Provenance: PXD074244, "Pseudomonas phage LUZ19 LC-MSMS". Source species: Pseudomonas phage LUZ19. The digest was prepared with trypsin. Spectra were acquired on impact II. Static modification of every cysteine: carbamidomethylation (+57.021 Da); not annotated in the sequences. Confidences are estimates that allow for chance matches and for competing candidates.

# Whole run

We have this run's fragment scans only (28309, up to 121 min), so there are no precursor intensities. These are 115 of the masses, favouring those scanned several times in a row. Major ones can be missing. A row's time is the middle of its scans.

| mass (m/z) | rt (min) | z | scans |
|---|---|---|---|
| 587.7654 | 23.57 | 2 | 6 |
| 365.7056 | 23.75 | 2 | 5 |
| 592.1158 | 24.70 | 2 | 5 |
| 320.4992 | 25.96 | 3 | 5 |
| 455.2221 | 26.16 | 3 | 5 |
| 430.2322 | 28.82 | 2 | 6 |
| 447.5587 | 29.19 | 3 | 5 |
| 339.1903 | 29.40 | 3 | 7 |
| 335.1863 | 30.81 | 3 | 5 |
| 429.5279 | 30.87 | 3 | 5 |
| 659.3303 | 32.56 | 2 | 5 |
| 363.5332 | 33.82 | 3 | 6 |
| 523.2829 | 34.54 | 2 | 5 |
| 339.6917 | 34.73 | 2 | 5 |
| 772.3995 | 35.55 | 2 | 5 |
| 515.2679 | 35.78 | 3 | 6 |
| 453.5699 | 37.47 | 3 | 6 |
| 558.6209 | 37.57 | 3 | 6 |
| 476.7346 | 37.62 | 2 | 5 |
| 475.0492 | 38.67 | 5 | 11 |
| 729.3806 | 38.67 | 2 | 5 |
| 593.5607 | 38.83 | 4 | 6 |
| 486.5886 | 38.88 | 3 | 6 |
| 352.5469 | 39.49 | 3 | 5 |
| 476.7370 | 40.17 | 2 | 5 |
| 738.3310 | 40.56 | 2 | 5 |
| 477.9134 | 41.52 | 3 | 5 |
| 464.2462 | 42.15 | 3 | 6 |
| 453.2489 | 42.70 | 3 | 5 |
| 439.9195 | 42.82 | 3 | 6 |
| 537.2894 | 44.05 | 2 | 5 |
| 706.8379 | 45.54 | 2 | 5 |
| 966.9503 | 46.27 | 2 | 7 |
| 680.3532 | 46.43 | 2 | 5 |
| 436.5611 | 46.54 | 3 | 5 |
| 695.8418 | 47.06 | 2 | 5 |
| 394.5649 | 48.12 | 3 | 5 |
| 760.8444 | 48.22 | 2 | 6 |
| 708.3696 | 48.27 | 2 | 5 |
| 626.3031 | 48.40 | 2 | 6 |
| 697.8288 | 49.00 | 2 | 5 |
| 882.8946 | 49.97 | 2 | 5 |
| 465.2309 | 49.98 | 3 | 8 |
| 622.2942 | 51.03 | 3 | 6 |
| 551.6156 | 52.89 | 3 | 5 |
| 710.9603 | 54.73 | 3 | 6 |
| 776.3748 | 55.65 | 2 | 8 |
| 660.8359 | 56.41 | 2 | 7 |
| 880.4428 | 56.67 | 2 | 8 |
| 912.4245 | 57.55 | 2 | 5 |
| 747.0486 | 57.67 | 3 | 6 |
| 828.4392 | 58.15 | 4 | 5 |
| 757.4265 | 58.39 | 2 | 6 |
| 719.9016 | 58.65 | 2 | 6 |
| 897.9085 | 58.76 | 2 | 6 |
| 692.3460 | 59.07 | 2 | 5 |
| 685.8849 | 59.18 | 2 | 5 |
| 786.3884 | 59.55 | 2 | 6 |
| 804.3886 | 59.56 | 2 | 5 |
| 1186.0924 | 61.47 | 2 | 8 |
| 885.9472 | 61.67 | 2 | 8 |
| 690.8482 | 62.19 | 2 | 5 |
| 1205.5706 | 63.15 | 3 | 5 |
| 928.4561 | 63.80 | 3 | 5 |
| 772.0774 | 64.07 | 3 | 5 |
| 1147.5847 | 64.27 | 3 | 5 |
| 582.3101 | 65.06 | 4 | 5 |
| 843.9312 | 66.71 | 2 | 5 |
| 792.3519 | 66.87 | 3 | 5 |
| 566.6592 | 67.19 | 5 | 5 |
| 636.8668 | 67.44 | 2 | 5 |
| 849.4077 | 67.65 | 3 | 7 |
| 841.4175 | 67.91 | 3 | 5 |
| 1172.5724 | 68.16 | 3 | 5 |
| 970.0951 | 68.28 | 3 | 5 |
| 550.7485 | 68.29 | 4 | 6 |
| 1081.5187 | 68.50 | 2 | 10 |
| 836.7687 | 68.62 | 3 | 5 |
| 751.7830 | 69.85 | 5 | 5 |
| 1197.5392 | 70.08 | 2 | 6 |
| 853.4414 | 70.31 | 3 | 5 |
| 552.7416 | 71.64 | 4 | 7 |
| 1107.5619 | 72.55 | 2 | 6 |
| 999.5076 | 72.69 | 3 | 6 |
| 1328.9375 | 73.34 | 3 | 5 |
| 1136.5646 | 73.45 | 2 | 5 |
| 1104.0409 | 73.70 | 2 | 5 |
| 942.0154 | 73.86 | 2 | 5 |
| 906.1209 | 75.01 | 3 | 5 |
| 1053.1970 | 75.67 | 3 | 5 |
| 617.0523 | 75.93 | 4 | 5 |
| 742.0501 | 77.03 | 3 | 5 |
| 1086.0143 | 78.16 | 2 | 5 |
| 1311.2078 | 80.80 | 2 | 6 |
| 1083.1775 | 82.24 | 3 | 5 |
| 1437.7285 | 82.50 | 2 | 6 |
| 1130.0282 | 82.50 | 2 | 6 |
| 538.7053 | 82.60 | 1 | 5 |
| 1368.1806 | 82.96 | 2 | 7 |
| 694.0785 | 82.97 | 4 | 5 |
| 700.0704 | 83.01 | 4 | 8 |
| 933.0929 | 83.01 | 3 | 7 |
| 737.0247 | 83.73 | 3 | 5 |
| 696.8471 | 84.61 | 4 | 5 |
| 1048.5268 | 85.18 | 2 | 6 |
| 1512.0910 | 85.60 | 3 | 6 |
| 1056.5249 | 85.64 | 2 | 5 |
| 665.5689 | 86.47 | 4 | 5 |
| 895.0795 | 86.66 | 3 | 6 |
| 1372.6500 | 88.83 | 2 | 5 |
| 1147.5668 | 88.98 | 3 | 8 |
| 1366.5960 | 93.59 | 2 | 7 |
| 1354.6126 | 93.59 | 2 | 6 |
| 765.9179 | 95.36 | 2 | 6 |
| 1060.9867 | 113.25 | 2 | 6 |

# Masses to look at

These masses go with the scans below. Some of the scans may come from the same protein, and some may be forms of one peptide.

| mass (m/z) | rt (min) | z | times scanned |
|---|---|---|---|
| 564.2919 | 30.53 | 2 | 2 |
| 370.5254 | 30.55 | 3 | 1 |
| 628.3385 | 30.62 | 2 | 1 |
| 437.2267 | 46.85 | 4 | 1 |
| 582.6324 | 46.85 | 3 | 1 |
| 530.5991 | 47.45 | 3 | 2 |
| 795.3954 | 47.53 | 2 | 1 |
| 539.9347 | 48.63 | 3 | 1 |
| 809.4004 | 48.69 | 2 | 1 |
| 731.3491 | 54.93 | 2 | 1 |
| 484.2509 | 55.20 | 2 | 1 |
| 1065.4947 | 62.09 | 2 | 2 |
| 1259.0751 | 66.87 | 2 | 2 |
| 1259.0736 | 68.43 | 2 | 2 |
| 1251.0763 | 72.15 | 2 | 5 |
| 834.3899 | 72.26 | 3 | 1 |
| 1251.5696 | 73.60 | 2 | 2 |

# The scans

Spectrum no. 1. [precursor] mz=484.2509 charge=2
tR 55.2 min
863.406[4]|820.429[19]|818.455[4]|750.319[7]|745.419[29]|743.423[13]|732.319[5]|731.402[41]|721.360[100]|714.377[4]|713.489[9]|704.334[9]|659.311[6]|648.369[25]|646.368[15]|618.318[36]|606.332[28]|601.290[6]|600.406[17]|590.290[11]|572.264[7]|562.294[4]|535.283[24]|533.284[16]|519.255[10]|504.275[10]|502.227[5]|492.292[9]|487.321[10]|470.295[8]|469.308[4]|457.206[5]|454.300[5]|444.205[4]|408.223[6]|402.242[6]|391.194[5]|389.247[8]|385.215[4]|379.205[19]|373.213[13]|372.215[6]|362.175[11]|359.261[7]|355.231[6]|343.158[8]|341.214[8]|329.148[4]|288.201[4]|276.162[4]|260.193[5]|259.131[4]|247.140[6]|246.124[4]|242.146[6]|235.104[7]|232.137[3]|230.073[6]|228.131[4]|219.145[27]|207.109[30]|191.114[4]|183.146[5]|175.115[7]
Matched peaks:
- y6, 721.360
- y5, 606.332
- a2, 219.145
- y3, 379.205
- y7, 820.429
- b3, 362.175
- y4, 492.292
- y6-NH3, 704.334
- internal-N[+0.9840]NI, 343.158
- b5-NH3, 572.264
- y1, 175.115
- b2, 247.140
- y2, 232.137
Sequence: FVN[+0.9840]NIFGR - confident

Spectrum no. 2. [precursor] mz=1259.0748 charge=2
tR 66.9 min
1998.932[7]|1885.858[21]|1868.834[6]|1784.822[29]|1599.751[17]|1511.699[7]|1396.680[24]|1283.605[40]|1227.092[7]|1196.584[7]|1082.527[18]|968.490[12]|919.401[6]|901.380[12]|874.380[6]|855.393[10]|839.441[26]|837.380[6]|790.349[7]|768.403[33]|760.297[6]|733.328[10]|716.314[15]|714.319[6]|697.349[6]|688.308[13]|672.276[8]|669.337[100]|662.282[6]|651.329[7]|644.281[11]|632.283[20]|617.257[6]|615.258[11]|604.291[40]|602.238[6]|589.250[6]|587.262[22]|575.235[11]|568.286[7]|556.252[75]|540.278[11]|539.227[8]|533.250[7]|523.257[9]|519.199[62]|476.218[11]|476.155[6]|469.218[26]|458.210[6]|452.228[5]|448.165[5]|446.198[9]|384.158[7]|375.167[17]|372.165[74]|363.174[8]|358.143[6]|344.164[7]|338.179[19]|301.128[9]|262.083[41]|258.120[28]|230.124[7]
Matched peaks:
- y5, 669.337
- y4, 556.252
- b3, 372.165
- b4, 519.199
- internal-NM[+15.9949], 262.083
- y11, 1283.605
- a5, 604.291
- y6, 768.403
- y16, 1784.822
- b2, 258.120
- y3, 469.218
- y7, 839.441
- y12, 1396.680
- y17, 1885.858
- b5, 632.283
- y2, 338.179
- y9, 1082.527
- internal-NM[+15.9949]L, 375.167
- b6-NH3, 716.314
- b8-H2O, 901.380
- y8, 968.490
- internal-NM[+15.9949]LT, 476.218
- b5-NH3, 615.258
- y15-H2O++, 855.393
- b6, 733.328
- internal-WN, 301.128
- y4-NH3, 539.227
- y13, 1511.699
- b7, 790.349
- b5-CH4SO, 568.286
- y10, 1196.584
- y5-H2O, 651.329
- y18, 1998.932
- b8, 919.401
- y17-NH3, 1868.834
- internal-WNM[+15.9949], 448.165
Sequence: AWNM[+15.9949]LTGESDLSNNEAVLSMYR - confident

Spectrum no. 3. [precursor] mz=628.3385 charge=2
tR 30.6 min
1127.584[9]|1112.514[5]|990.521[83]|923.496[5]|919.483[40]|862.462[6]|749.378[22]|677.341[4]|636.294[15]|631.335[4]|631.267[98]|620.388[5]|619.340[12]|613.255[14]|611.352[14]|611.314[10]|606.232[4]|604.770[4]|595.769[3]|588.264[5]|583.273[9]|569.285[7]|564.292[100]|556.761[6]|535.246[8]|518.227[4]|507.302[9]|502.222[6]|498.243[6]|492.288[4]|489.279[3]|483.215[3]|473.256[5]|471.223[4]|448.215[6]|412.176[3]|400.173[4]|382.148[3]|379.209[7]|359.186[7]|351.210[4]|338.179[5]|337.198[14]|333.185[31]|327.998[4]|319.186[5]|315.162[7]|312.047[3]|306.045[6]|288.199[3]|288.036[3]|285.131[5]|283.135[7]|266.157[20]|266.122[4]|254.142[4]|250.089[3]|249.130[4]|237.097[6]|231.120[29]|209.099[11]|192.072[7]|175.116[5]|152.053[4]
Matched peaks:
- y11++, 564.292
- y10, 990.521
- y9, 919.483
- y3, 333.185
- y7, 749.378
- y6, 636.294
- b3, 337.198
- prec-H2O++, 619.340
- y11, 1127.584
- b5, 507.302
- y5, 535.246
- internal-HAGL, 379.209
- y8, 862.462
- y4, 448.215
- b6, 620.388
- y1, 175.116
- b3-H2O, 319.186
- b9, 923.496
- internal-HAG, 266.122
Sequence: KHAGLLTSDTGR - confident

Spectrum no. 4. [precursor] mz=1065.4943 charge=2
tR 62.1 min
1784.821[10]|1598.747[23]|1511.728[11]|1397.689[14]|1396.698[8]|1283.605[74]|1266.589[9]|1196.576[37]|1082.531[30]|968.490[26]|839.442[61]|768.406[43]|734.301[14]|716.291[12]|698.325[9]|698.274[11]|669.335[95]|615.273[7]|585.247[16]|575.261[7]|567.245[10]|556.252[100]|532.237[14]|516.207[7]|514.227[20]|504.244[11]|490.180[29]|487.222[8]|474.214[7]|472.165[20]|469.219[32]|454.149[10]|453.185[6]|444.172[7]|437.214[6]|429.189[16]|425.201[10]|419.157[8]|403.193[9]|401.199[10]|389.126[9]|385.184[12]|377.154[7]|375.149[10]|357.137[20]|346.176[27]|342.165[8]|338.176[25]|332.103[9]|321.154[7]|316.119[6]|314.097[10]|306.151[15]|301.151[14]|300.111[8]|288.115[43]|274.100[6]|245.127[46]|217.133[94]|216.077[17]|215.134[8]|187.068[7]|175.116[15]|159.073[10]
Relative to scan 2, the neutral mass is about 387.16 Da lighter. The peaks in common include scan 2's y7, y8, y9, y10, y11, y12, y13 and y16. Shifted by that mass: that scan's b6 to 346.176 (b3 here), b7 to 403.193 (b4 here), b8 to 532.237 (b5 here).
Matched peaks:
- y4, 556.252
- y5, 669.335
- a2, 217.133
- y11, 1283.605
- y7, 839.442
- y6, 768.406
- y10, 1196.576
- y3, 469.219
- y9, 1082.531
- b3, 346.176
- y8, 968.490
- y2, 338.176
- y14, 1598.747
- b5-H2O, 514.227
- y1, 175.116
- b7, 734.301
- b5, 532.237
- b4-H2O, 385.184
- b7-H2O, 716.291
- y13, 1511.728
- a5, 504.244
- y16, 1784.821
- internal-TGES, 375.149
- internal-LTGE, 401.199
- b4, 403.193
- y11-NH3, 1266.589
- y12, 1396.698
- y2-NH3, 321.154
Sequence: MLTGESDLSNNEAVLSMYR - confident

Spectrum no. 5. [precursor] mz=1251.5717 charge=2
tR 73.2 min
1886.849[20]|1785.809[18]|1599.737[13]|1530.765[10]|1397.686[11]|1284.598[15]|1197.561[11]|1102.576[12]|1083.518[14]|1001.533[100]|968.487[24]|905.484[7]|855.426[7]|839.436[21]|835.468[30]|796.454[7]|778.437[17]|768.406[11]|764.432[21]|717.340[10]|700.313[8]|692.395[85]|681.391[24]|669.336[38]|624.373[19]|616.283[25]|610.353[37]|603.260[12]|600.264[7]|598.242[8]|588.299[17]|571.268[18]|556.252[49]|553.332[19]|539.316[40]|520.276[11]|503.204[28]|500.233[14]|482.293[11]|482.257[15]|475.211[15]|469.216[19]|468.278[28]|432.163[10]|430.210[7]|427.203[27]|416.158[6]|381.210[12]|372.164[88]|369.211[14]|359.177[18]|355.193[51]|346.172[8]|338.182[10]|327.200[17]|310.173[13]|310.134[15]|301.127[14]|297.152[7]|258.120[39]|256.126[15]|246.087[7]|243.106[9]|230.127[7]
Relative to scan 2, the neutral mass is about 15.01 Da lighter. Shared peaks include scan 2's b3, y2, y3, y4, y5, y6, y7 and y8.
Matched peaks:
- b3, 372.164
- y4, 556.252
- b2, 258.120
- y5, 669.336
- b4, 503.204
- b5, 616.283
- y8, 968.487
- y7, 839.436
- y17, 1886.849
- y3, 469.216
- y16, 1785.809
- internal-NML, 359.177
- a5, 588.299
- y11, 1284.598
- a4, 475.211
- y9, 1083.518
- y14, 1599.737
- y12, 1397.686
- y10, 1197.561
- y6, 768.406
- y2, 338.182
- b6, 717.340
- b6-NH3, 700.313
- a2, 230.127
Sequence: AWNMLTGESDLSNN[+0.9840]EAVLSMYR - confident

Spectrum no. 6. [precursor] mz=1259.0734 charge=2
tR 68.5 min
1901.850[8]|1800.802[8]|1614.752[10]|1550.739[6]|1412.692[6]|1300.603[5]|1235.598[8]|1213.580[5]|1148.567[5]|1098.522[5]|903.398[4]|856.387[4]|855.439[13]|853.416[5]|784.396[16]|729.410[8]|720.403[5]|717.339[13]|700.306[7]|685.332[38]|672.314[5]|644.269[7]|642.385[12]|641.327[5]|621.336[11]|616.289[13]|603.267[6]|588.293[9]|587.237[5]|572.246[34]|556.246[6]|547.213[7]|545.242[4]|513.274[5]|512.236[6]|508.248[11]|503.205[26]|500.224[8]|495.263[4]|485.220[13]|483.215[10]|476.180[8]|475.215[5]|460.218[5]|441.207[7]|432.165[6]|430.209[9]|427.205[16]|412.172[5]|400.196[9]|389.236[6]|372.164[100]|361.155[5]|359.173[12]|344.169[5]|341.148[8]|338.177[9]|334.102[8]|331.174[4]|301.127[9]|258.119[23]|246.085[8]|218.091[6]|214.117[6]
The same precursor as scan 2, but 2 min later. A modification may sit on another residue here, which would move the fragments between the two sites. Shared peaks include scan 2's b2, b3 and y2.
Matched peaks:
- b3, 372.164
- y5, 685.332
- y4, 572.246
- b4, 503.205
- b2, 258.119
- y6, 784.396
- b6, 717.339
- y3, 485.220
- y7, 855.439
- b5, 616.289
- internal-NML, 359.173
- y4-CH4SO, 508.248
- y5-CH4SO, 621.336
- y14, 1614.752
- a5, 588.293
- internal-WN, 301.127
- y2, 338.177
- y17, 1901.850
- y11-CH4SO, 1235.598
- y16, 1800.802
- b6-NH3, 700.306
- y12, 1412.692
- y14-CH4SO, 1550.739
- internal-WNM, 432.165
- a4, 475.215
- y6-CH4SO, 720.403
- a3, 344.169
- y10-CH4SO, 1148.567
- internal-NMLT, 460.218
- y9, 1098.522
- b8, 903.398
Sequence: AWNMLTGESDLSNNEAVLSM[+15.9949]YR - confident

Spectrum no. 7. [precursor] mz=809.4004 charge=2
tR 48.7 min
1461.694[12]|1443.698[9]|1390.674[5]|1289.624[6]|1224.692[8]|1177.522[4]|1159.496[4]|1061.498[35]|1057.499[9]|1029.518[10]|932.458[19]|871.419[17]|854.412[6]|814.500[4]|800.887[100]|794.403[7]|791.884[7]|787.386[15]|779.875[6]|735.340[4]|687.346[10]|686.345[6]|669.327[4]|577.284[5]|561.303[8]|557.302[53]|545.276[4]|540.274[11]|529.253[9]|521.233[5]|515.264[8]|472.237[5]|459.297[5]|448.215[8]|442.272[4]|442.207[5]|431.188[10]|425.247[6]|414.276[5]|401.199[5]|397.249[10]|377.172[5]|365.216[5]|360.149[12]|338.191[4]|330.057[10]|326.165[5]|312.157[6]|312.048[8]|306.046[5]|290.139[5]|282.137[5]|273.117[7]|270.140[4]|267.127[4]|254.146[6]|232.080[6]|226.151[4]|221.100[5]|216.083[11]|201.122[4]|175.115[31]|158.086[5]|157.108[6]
Matched peaks:
- prec-NH3++, 800.887
- b5, 557.302
- y9, 1061.498
- y8, 932.458
- b8, 871.419
- y13, 1461.694
- y3-NH3, 360.149
- b5-NH3, 540.274
- y4-NH3, 431.188
- b9, 1057.499
- b13, 1443.698
- b9++, 529.253
- y4, 448.215
- y5, 561.303
- y2-NH3, 273.117
- b8-NH3, 854.412
- b6, 686.345
- b4-NH3, 425.247
- y1-H2O, 157.108
- y11, 1289.624
- internal-ATID, 401.199
- y3, 377.172
- b10-NH3++, 577.284
- y12, 1390.674
- y10-NH3, 1159.496
- b4, 442.272
- b6-NH3, 669.327
Sequence: RATIDEANWLASDR - confident

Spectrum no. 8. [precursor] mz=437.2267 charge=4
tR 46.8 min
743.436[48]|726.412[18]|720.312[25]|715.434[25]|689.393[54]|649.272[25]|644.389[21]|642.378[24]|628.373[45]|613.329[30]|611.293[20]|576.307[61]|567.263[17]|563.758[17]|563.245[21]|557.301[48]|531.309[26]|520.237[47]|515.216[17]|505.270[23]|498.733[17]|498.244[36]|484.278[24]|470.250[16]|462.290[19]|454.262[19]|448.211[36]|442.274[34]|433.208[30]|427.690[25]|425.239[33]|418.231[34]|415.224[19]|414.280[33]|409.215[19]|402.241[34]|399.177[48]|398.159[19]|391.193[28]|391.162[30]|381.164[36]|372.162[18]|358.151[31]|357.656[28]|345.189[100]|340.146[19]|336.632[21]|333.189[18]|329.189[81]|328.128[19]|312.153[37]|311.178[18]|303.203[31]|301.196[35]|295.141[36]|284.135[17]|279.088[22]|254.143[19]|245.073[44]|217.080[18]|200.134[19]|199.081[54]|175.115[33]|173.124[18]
Against scan 7, this peptide measures about 128.09 Da heavier. The peaks in common include scan 7's b4 and b5. Moved by the same mass: scan 7's y3 to 505.270 (y4 here), y4 to 576.307 (y5 here), y5 to 689.393 (y6 here).
Matched peaks:
- b3, 329.189
- y5, 576.307
- y6, 689.393
- b5, 557.301
- a3, 301.196
- b4, 442.274
- a4, 414.280
- y4, 505.270
- b3-H2O, 311.178
Sequence: RATIDEANWLASDRK - probable

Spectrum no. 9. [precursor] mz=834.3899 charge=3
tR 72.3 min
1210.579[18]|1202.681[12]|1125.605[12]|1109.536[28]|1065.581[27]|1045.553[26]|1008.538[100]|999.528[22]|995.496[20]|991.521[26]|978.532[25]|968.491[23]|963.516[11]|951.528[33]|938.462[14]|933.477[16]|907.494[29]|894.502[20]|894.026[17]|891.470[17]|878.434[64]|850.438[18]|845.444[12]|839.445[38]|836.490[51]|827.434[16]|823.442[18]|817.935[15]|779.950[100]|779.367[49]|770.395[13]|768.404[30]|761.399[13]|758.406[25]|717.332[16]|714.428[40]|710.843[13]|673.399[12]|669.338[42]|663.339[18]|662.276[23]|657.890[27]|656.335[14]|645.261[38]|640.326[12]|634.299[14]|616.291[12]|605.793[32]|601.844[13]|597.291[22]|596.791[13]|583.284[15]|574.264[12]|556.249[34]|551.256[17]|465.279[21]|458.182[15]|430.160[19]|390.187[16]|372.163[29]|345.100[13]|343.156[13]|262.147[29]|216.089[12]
Relative to scan 5, this peptide measures about 0.98 Da lighter. Shared peaks include scan 5's b3, b5, b6, y4, y5, y6, y7 and y8.
Matched peaks:
- y5, 669.338
- y7, 839.445
- y4, 556.249
- y6, 768.404
- b3, 372.163
- y8, 968.491
- b6, 717.332
- b5, 616.291
Sequence: AWNMLTGESDLSNNEAVLSMYR - probable

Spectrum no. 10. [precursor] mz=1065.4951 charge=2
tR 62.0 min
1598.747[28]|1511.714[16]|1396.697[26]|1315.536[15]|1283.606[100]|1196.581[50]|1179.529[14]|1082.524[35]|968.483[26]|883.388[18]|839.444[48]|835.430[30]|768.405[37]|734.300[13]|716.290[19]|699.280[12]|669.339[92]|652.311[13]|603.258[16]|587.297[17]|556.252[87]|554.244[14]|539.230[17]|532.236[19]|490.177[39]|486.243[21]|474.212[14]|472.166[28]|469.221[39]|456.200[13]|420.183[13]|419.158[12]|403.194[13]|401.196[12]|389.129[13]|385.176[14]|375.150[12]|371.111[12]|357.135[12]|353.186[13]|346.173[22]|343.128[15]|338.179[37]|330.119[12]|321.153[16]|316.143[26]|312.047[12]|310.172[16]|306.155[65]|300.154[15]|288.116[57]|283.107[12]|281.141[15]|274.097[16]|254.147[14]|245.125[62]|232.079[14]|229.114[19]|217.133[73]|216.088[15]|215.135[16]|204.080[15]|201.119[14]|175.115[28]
The same precursor as scan 4 and at about the same time. Shared peaks include scan 4's y7, y8, y9, y10, y11, y12, y13 and y14.
Matched peaks:
- y11, 1283.606
- y5, 669.339
- y4, 556.252
- a2, 217.133
- internal-TGE, 288.116
- y10, 1196.581
- y7, 839.444
- y3, 469.221
- y6, 768.405
- y2, 338.179
- y9, 1082.524
- y14, 1598.747
- y8, 968.483
- y12, 1396.697
- b3, 346.173
- b5, 532.236
- b7-H2O, 716.290
- y4-NH3, 539.230
- y2-NH3, 321.153
- y13, 1511.714
- internal-EAV, 300.154
- y10-NH3, 1179.529
- internal-GESD, 389.129
- y5-NH3, 652.311
- b4, 403.194
- b7, 734.300
- internal-TGES, 375.150
Sequence: MLTGESDLSNNEAVLSMYR - confident

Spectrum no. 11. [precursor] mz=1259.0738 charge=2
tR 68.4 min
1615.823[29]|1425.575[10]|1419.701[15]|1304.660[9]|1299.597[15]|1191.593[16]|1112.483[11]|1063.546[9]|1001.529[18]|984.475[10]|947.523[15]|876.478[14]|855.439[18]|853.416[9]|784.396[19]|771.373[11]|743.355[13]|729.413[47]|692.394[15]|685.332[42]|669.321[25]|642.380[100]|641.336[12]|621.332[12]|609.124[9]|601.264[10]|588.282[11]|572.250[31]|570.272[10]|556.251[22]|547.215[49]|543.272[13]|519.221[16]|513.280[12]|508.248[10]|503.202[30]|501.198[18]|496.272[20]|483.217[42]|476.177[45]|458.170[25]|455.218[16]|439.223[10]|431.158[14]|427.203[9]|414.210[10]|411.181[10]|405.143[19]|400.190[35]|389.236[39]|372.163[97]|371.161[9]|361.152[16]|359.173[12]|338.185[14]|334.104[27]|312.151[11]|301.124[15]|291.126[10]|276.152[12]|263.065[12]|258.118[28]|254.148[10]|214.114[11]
The same precursor as scan 6 and at about the same time. Recurring here: scan 6's b3, b4, y2, y4, y5, y6 and y7.
Matched peaks:
- b3, 372.163
- y5, 685.332
- y4, 572.250
- b4, 503.202
- y6, 784.396
- y7, 855.439
- y11, 1299.597
- y2, 338.185
- y5-CH4SO, 621.332
- internal-NML, 359.173
- y4-CH4SO, 508.248
- y8, 984.475
Sequence: AWNMLTGESDLSNNEAVLSM[+15.9949]YR - probable

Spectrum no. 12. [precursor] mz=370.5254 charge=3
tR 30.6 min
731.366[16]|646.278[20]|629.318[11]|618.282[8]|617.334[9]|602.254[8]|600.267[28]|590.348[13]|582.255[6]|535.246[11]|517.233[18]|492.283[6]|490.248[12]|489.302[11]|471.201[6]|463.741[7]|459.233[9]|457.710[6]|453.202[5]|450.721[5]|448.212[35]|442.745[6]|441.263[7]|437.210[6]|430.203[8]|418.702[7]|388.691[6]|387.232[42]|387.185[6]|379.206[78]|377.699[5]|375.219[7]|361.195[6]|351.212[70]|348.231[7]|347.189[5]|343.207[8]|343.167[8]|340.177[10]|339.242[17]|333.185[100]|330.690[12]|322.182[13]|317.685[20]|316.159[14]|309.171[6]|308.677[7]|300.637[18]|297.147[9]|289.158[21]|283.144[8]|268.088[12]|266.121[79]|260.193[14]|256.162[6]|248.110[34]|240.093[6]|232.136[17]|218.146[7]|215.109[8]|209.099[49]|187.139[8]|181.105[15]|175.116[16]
Matched peaks:
- y3, 333.185
- b3, 266.121
- b4, 379.206
- a4, 351.212
- b2, 209.099
- y4, 448.212
- b3-H2O, 248.110
- y6-H2O, 600.267
- y6-H2O++, 300.637
- y5-H2O, 517.233
- y2, 232.136
- y7, 731.366
- y1, 175.116
- b4-H2O++, 181.105
- y3-NH3, 316.159
- y5, 535.246
- b10-H2O++, 459.233
- y4-H2O, 430.203
- y2-NH3, 215.109
- y6, 618.282
- b5, 492.283
- b4-H2O, 361.195
Sequence: HAGLLT[-18.0106]SDTGR - possible; alternatively HAGLLTS[-18.0106]DTGR - unlikely; alternatively HAGLLTSD[-18.0106]TGR - unlikely
The site of the modification is ambiguous.

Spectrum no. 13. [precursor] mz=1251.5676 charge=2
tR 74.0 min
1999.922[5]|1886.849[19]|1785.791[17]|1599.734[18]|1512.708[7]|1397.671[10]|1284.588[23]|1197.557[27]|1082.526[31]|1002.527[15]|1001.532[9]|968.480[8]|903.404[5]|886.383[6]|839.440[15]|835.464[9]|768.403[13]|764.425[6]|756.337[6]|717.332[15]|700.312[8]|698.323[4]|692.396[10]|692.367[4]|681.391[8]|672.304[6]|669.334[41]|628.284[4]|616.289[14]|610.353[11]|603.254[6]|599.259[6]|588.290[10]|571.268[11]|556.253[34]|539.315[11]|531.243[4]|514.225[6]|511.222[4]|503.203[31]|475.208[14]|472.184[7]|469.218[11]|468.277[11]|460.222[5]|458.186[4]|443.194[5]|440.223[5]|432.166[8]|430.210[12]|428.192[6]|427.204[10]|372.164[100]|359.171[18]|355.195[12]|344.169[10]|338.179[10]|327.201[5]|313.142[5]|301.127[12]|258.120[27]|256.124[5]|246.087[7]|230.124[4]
The same precursor as scan 5. A modification may sit on another residue here, which would move the fragments between the two sites. The peaks in common include that scan's y7, y8, y10, y11, y12, y14, y16 and y17.
Matched peaks:
- b3, 372.164
- y5, 669.334
- y4, 556.253
- b4, 503.203
- y9, 1082.526
- y10, 1197.557
- b2, 258.120
- y11, 1284.588
- y17, 1886.849
- y14, 1599.734
- internal-NML, 359.171
- y16, 1785.791
- b6, 717.332
- y7, 839.440
- b5, 616.289
- a4, 475.208
- y6, 768.403
- internal-WN, 301.127
- y3, 469.218
- y12, 1397.671
- y2, 338.179
- a5, 588.290
- a3, 344.169
- internal-WNM, 432.166
- y8, 968.480
- b6-NH3, 700.312
- y13, 1512.708
- b8-NH3, 886.383
- b5-NH3, 599.259
- b7-H2O, 756.337
- b8, 903.404
- y18, 1999.922
- internal-NMLT, 460.222
Sequence: AWNMLTGESDLSN[+0.9840]NEAVLSMYR - confident

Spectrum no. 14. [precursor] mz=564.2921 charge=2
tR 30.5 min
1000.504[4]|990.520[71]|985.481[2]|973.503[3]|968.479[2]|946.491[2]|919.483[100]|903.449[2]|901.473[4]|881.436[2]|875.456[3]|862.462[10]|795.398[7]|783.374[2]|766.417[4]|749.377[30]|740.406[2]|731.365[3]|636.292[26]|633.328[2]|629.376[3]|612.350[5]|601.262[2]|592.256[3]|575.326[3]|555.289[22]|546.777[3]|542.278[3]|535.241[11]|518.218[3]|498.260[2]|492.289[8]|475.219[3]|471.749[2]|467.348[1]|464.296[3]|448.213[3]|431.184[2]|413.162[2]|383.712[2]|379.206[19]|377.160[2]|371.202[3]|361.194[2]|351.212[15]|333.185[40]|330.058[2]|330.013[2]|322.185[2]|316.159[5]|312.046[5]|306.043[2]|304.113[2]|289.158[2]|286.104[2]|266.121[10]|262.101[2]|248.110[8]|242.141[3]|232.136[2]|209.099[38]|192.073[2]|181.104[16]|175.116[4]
Relative to scan 3, this peptide measures about 128.09 Da lighter. The peaks in common include scan 3's y3, y4, y5, y6, y7, y8, y9 and y10. Moved by the same mass: that scan's b3 to 209.099 (b2 here), b5 to 379.206 (b4 here), b6 to 492.289 (b5 here), b9 to 795.398 (b8 here).
Matched peaks:
- y9, 919.483
- y10, 990.520
- y3, 333.185
- b2, 209.099
- y7, 749.377
- y6, 636.292
- prec-H2O++, 555.289
- b4, 379.206
- a2, 181.104
- a4, 351.212
- y5, 535.241
- y8, 862.462
- b3, 266.121
- b5, 492.289
- b3-H2O, 248.110
- b8, 795.398
- y3-NH3, 316.159
- y9-H2O, 901.473
- y1, 175.116
- a5, 464.296
- y4, 448.213
- y10-NH3, 973.503
- y5-NH3, 518.218
- b6-H2O, 575.326
- y7-H2O, 731.365
- y4-NH3, 431.184
- y2, 232.136
- internal-TSD-H2O, 286.104
- b4-H2O, 361.194
- internal-TSD, 304.113
Sequence: HAGLLTSDTGR - confident

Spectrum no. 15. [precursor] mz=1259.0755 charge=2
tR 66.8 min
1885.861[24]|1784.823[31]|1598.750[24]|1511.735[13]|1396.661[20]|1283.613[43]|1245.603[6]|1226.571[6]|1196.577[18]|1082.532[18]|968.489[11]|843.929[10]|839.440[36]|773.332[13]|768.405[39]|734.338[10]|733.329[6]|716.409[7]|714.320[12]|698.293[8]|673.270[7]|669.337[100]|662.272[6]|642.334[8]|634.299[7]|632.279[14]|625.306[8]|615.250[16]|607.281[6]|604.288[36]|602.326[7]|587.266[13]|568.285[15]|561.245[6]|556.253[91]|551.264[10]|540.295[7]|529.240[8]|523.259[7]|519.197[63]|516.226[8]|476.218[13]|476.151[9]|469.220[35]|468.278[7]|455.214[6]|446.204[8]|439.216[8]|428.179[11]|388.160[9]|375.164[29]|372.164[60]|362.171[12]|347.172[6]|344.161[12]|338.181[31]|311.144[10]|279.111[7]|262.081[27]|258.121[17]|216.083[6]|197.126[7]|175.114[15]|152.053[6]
The same precursor as scan 2 and at about the same time. The peaks in common include that scan's y7, y8, y9, y10, y11, y12, y16 and y17.
Matched peaks:
- y5, 669.337
- y4, 556.253
- b4, 519.197
- b3, 372.164
- y11, 1283.613
- y6, 768.405
- a5, 604.288
- y7, 839.440
- y3, 469.220
- y16, 1784.823
- y2, 338.181
- y14, 1598.750
- y17, 1885.861
- y12, 1396.661
- y10, 1196.577
- y9, 1082.532
- b2, 258.121
- b5-NH3, 615.250
- b5-CH4SO, 568.285
- b5, 632.279
- b7-NH3, 773.332
- internal-NM[+15.9949]LT, 476.218
- y13, 1511.735
- internal-M[+15.9949]LT-H2O, 344.161
- internal-M[+15.9949]LT, 362.171
- y8, 968.489
- internal-WNM[+15.9949]L, 561.245
- b6, 733.329
Sequence: AWNM[+15.9949]LTGESDLSNNEAVLSMYR - confident

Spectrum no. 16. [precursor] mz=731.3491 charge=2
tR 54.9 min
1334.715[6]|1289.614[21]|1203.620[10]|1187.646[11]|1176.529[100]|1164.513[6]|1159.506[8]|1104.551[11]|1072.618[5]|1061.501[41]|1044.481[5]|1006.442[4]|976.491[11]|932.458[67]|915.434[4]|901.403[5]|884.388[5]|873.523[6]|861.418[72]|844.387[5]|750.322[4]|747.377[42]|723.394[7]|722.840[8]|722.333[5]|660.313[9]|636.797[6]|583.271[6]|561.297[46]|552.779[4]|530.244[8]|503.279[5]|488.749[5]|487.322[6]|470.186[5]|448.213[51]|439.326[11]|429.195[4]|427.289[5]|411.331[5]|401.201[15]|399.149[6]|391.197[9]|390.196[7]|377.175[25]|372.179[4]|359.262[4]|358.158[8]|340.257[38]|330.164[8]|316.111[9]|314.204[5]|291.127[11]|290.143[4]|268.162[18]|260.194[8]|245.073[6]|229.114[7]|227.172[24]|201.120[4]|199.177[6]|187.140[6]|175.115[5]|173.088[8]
Relative to scan 7, the neutral mass is about 156.10 Da lighter. Recurring here: that scan's y3, y4, y5, y8, y9 and y11. Moved by the same mass: scan 7's b5 to 401.201 (b4 here), b6 to 530.244 (b5 here), b9 to 901.403 (b8 here).
Matched peaks:
- y10, 1176.529
- y7, 861.418
- y8, 932.458
- y4, 448.213
- y5, 561.297
- y6, 747.377
- y9, 1061.501
- y3, 377.175
- y11, 1289.614
- b3-H2O, 268.162
- b4, 401.201
- internal-DEA, 316.111
- y10-NH3, 1159.506
- prec-NH3++, 722.840
- internal-IDE, 358.158
- internal-TID, 330.164
- b5, 530.244
- b6-H2O, 583.271
- y11-NH3++, 636.797
- b8-NH3, 884.388
- y9-NH3, 1044.481
- prec-H2O++, 722.333
- y7-NH3, 844.387
- b8, 901.403
- internal-IDEA, 429.195
- y2, 290.143
- y8-NH3, 915.434
Sequence: ATIDEANWLASDR - confident

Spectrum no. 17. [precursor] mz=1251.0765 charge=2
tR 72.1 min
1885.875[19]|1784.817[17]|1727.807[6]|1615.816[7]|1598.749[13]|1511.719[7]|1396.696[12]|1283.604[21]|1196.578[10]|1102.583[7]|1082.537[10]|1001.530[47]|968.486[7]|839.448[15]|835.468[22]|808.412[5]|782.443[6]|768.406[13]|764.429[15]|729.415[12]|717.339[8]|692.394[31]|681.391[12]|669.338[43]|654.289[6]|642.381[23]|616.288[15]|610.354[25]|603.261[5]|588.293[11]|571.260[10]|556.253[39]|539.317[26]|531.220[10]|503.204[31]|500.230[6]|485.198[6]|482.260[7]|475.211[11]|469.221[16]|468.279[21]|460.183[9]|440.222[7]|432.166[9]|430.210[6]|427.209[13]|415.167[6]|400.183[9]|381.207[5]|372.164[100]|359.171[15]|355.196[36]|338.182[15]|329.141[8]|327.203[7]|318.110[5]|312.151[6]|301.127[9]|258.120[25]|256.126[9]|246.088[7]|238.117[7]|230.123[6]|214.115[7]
Same neutral mass as scan 9, at another charge and at about the same time. The peaks in common include that scan's b3, b5, b6, y4, y5, y6, y7 and y8.
Matched peaks:
- b3, 372.164
- y5, 669.338
- y4, 556.253
- b4, 503.204
- b2, 258.120
- y11, 1283.604
- y17, 1885.875
- y16, 1784.817
- y3, 469.221
- b5, 616.288
- y2, 338.182
- y7, 839.448
- y14, 1598.749
- y6, 768.406
- y12, 1396.696
- a4, 475.211
- a5, 588.293
- y9, 1082.537
- y10, 1196.578
- internal-WN, 301.127
- b6, 717.339
- y13, 1511.719
- y8, 968.486
- b4-H2O, 485.198
- y15, 1727.807
Sequence: AWNMLTGESDLSNNEAVLSMYR - confident

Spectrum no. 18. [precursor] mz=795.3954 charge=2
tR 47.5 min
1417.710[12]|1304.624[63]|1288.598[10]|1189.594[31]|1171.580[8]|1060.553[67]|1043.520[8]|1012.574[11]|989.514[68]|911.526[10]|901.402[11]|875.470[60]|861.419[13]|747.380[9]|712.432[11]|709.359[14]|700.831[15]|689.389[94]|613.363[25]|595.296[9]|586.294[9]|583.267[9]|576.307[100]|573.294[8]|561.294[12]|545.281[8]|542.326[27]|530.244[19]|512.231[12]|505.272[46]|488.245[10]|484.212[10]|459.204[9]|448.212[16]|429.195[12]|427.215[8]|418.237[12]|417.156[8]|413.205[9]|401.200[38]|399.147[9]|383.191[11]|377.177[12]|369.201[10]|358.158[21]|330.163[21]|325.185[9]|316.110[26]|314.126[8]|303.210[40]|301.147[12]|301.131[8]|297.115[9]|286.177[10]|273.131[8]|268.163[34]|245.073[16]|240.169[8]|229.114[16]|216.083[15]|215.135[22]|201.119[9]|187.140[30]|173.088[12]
Against scan 16, this peptide measures about 128.09 Da heavier. The peaks in common include scan 16's b4, b5 and b8. Moved by the same mass: scan 16's y2 to 418.237 (y3 here), y3 to 505.272 (y4 here), y4 to 576.307 (y5 here), y5 to 689.389 (y6 here), y6 to 875.470 (y7 here).
Matched peaks:
- y5, 576.307
- y6, 689.389
- y8, 989.514
- y9, 1060.553
- y11, 1304.624
- y7, 875.470
- y4, 505.272
- y2, 303.210
- b4, 401.200
- b3-H2O, 268.163
- y10, 1189.594
- internal-DEA, 316.110
- internal-IDE, 358.158
- internal-TID, 330.163
- b5, 530.244
- y12-NH3++, 700.831
- y12++, 709.359
- y3, 418.237
- internal-IDEA, 429.195
- b5-H2O, 512.231
- y12, 1417.710
- b4-H2O, 383.191
- b8, 901.402
- b3, 286.177
- y4-NH3, 488.245
- b6-H2O, 583.267
- internal-TIDE, 459.204
- y10++, 595.296
- y10-H2O++, 586.294
- internal-NW, 301.131
- internal-NW-CO, 273.131
- y10-H2O, 1171.580
- y9-NH3, 1043.520
Sequence: ATIDEANWLASDRK - confident

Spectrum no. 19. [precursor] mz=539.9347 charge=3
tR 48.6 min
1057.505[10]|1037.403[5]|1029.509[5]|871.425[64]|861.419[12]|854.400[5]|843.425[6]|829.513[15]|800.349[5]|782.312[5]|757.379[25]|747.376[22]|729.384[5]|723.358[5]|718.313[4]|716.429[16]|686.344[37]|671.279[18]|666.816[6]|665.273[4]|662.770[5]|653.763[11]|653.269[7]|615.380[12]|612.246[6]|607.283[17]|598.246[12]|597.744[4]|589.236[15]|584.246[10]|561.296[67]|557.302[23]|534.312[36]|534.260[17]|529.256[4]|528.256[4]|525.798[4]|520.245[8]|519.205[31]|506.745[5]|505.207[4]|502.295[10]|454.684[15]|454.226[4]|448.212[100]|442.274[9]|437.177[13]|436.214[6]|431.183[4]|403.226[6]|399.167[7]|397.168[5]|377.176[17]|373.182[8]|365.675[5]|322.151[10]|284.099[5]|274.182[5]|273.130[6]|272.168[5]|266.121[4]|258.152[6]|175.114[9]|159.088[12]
The same neutral mass as scan 7, in a different charge state and at about the same time. The peaks in common include scan 7's b5, b6, b8, b9, b9++, y3, y4 and y5.
Matched peaks:
- y4, 448.212
- y5, 561.296
- b8, 871.425
- b6, 686.344
- b7, 757.379
- b5, 557.302
- y6, 747.376
- prec-NH3+++, 534.260
- y3, 377.176
- y7, 861.419
- b9, 1057.505
- b4, 442.274
- b9-H2O++, 520.245
- a8, 843.425
- b8++, 436.214
- a9, 1029.509
- a7, 729.384
- y6-NH3++, 365.675
- b8-NH3, 854.400
- b9++, 529.256
- y4-NH3, 431.183
Sequence: RATIDEANWLASDR - confident

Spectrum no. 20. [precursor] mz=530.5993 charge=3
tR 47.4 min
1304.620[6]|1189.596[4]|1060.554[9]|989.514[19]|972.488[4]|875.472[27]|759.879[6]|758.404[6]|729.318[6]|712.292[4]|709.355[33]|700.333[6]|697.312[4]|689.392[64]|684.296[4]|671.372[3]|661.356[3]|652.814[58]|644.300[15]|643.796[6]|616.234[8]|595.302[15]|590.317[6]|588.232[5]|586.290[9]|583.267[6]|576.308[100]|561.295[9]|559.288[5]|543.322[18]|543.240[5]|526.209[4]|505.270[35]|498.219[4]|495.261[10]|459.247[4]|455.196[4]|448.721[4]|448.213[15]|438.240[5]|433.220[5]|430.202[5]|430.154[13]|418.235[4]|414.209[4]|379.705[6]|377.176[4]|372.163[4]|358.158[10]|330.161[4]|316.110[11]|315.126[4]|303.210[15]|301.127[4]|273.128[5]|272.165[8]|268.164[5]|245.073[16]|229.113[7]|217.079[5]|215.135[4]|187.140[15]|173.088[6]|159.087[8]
Same neutral mass as scan 18, at another charge and at about the same time. The peaks in common include scan 18's y6, y7, y8, y9, y10, y10++, y11 and y12++.
Matched peaks:
- y5, 576.308
- y6, 689.392
- y11++, 652.814
- y4, 505.270
- y12++, 709.355
- y7, 875.472
- y8, 989.514
- y10++, 595.302
- y11-NH3++, 644.300
- y2, 303.210
- internal-DEAN, 430.154
- internal-IDE, 358.158
- y8++, 495.261
- y9, 1060.554
- y10-H2O++, 586.290
- y11, 1304.620
- y13++, 759.879
- b6-H2O, 583.267
- b3-H2O, 268.164
- internal-ASDR, 430.202
- y7++, 438.240
- b7-H2O, 697.312
- y10, 1189.596
- internal-NW, 301.127
- y8-NH3, 972.488
Sequence: ATIDEANWLASDRK - confident

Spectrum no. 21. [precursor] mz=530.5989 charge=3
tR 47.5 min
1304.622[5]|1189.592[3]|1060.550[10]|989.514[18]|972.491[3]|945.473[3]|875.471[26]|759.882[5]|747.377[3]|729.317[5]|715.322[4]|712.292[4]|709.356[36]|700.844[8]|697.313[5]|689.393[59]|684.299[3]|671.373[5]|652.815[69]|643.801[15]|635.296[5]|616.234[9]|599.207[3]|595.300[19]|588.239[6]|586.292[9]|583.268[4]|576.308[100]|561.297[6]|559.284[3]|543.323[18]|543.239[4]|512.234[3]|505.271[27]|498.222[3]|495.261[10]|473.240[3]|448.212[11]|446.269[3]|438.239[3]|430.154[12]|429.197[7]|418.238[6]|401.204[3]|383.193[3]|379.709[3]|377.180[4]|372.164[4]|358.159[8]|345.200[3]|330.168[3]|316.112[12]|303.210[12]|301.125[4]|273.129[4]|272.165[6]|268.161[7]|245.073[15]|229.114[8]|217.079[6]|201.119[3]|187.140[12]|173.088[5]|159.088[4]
The same precursor as scan 20 and at about the same time. Shared peaks include scan 20's y8++, y9, y10, y10++, y11, y11++, y12++ and y13++.
Matched peaks:
- y5, 576.308
- y11++, 652.815
- y6, 689.393
- y12++, 709.356
- y4, 505.271
- y7, 875.471
- y10++, 595.300
- y8, 989.514
- y2, 303.210
- internal-DEAN, 430.154
- internal-DEA, 316.112
- y9, 1060.550
- y8++, 495.261
- y10-H2O++, 586.292
- internal-IDE, 358.159
- y12-NH3++, 700.844
- internal-IDEA, 429.197
- b3-H2O, 268.161
- y3, 418.238
- y13++, 759.882
- b7-H2O, 697.313
- y11, 1304.622
- b6-H2O, 583.268
- internal-ANW, 372.164
- b7, 715.322
- y5-NH3, 559.284
- y10, 1189.592
- internal-TID, 330.168
- b4, 401.204
- y12+++, 473.240
- b4-H2O, 383.193
- y8-NH3, 972.491
- y7++, 438.239
- y6++, 345.200
- b5-H2O, 512.234
Sequence: ATIDEANWLASDRK - confident

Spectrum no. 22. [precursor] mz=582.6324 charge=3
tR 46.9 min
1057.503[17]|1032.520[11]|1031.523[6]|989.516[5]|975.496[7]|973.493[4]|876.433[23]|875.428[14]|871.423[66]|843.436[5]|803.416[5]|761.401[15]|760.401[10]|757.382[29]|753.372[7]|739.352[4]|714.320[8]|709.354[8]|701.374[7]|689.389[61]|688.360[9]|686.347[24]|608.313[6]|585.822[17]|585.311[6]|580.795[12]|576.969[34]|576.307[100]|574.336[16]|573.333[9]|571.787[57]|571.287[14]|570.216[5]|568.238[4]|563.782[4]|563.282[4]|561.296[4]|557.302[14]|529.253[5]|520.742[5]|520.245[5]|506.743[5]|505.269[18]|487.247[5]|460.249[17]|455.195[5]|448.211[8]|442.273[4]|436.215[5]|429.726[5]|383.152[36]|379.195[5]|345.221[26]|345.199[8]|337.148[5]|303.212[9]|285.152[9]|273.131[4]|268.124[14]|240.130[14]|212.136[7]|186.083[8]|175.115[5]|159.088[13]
Same neutral mass as scan 8, at another charge and at about the same time. Shared peaks include that scan's b4, b5, y4, y5 and y6.
Matched peaks:
- y5, 576.307
- b8, 871.423
- y6, 689.389
- b7, 757.382
- b6, 686.347
- y4, 505.269
- b9, 1057.503
- b5, 557.302
- y2, 303.212
- y6++, 345.199
- y12++, 709.354
- b9-NH3++, 520.742
- y7-NH3++, 429.726
- b8++, 436.215
- b9-H2O++, 520.245
- b7++, 379.195
- y8, 989.516
- b9++, 529.253
- b4, 442.273
Sequence: RATIDEANWLASDRK - confident

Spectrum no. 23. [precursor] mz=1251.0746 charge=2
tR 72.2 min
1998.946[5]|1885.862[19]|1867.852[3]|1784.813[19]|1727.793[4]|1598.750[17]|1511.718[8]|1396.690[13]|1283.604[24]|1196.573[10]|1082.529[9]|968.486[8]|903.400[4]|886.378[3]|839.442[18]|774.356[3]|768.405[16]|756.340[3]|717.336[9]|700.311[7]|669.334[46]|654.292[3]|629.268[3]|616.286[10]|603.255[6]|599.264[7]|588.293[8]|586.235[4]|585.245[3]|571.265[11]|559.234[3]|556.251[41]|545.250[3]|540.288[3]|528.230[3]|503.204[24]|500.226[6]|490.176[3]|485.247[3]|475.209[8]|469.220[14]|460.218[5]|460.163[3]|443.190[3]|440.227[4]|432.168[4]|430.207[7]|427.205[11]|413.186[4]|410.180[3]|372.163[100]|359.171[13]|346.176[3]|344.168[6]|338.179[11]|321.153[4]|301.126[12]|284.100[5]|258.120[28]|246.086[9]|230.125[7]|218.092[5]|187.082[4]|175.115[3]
Same precursor as scan 17 and at about the same time. Recurring here: that scan's y10, y11, y12, y13, y14, y15, y16 and y17.
Matched peaks:
- b3, 372.163
- y5, 669.334
- y4, 556.251
- b2, 258.120
- b4, 503.204
- y11, 1283.604
- y16, 1784.813
- y17, 1885.862
- y7, 839.442
- y14, 1598.750
- y6, 768.405
- y3, 469.220
- internal-NML, 359.171
- y12, 1396.690
- internal-WN, 301.126
- y2, 338.179
- y10, 1196.573
- b5, 616.286
- y9, 1082.529
- b6, 717.336
- a4, 475.209
- y13, 1511.718
- a5, 588.293
- y8, 968.486
- b5-NH3, 599.264
- a2, 230.125
- b6-NH3, 700.311
- a3, 344.168
- y18, 1998.946
- internal-NMLT, 460.218
- y15, 1727.793
- internal-WNM, 432.168
- y2-NH3, 321.153
- b8, 903.400
- b7-H2O, 756.340
- b8-NH3, 886.378
- internal-WNML, 545.250
- y17-H2O, 1867.852
- b7, 774.356
- internal-MLT, 346.176
Sequence: AWNMLTGESDLSNNEAVLSMYR - confident

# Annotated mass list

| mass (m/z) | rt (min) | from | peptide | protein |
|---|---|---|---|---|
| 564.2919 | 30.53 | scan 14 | HAGLLTSDTGR | gp36 |
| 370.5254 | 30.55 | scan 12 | HAGLLT[-18.0106]SDTGR (site uncertain) | gp36 |
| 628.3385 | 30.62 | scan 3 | KHAGLLTSDTGR | gp36 |
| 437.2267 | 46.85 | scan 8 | RATIDEANWLASDRK | gp36 |
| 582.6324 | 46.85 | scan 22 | RATIDEANWLASDRK | gp36 |
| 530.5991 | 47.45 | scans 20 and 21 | ATIDEANWLASDRK | gp36 |
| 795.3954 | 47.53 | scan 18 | ATIDEANWLASDRK | gp36 |
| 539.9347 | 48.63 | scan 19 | RATIDEANWLASDR | gp36 |
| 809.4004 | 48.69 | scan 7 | RATIDEANWLASDR | gp36 |
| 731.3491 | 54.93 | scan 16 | ATIDEANWLASDR | gp36 |
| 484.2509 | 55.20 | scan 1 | FVN[+0.9840]NIFGR | gp36 |
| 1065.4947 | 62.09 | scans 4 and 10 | MLTGESDLSNNEAVLSMYR | gp36 |
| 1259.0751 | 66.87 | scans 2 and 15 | AWNM[+15.9949]LTGESDLSNNEAVLSMYR | gp36 |
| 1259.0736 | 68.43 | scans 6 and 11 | AWNMLTGESDLSNNEAVLSM[+15.9949]YR | gp36 |
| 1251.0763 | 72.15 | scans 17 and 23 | AWNMLTGESDLSNNEAVLSMYR | gp36 |
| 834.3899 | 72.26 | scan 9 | AWNMLTGESDLSNNEAVLSMYR | gp36 |
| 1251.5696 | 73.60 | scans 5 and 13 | AWNMLTGESDLSN[+0.9840]NEAVLSMYR | gp36 |

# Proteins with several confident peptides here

- Scans 1, 2, 3, 4, 5, 6, 7, 8, 9, 10, 11, 12, 13, 14, 15, 16, 17, 18, 19, 20, 21, 22 and 23: 9 peptides of Internal virion protein (gp36, A9J7C3). These scans cover residues 528-583 of its 898 residues.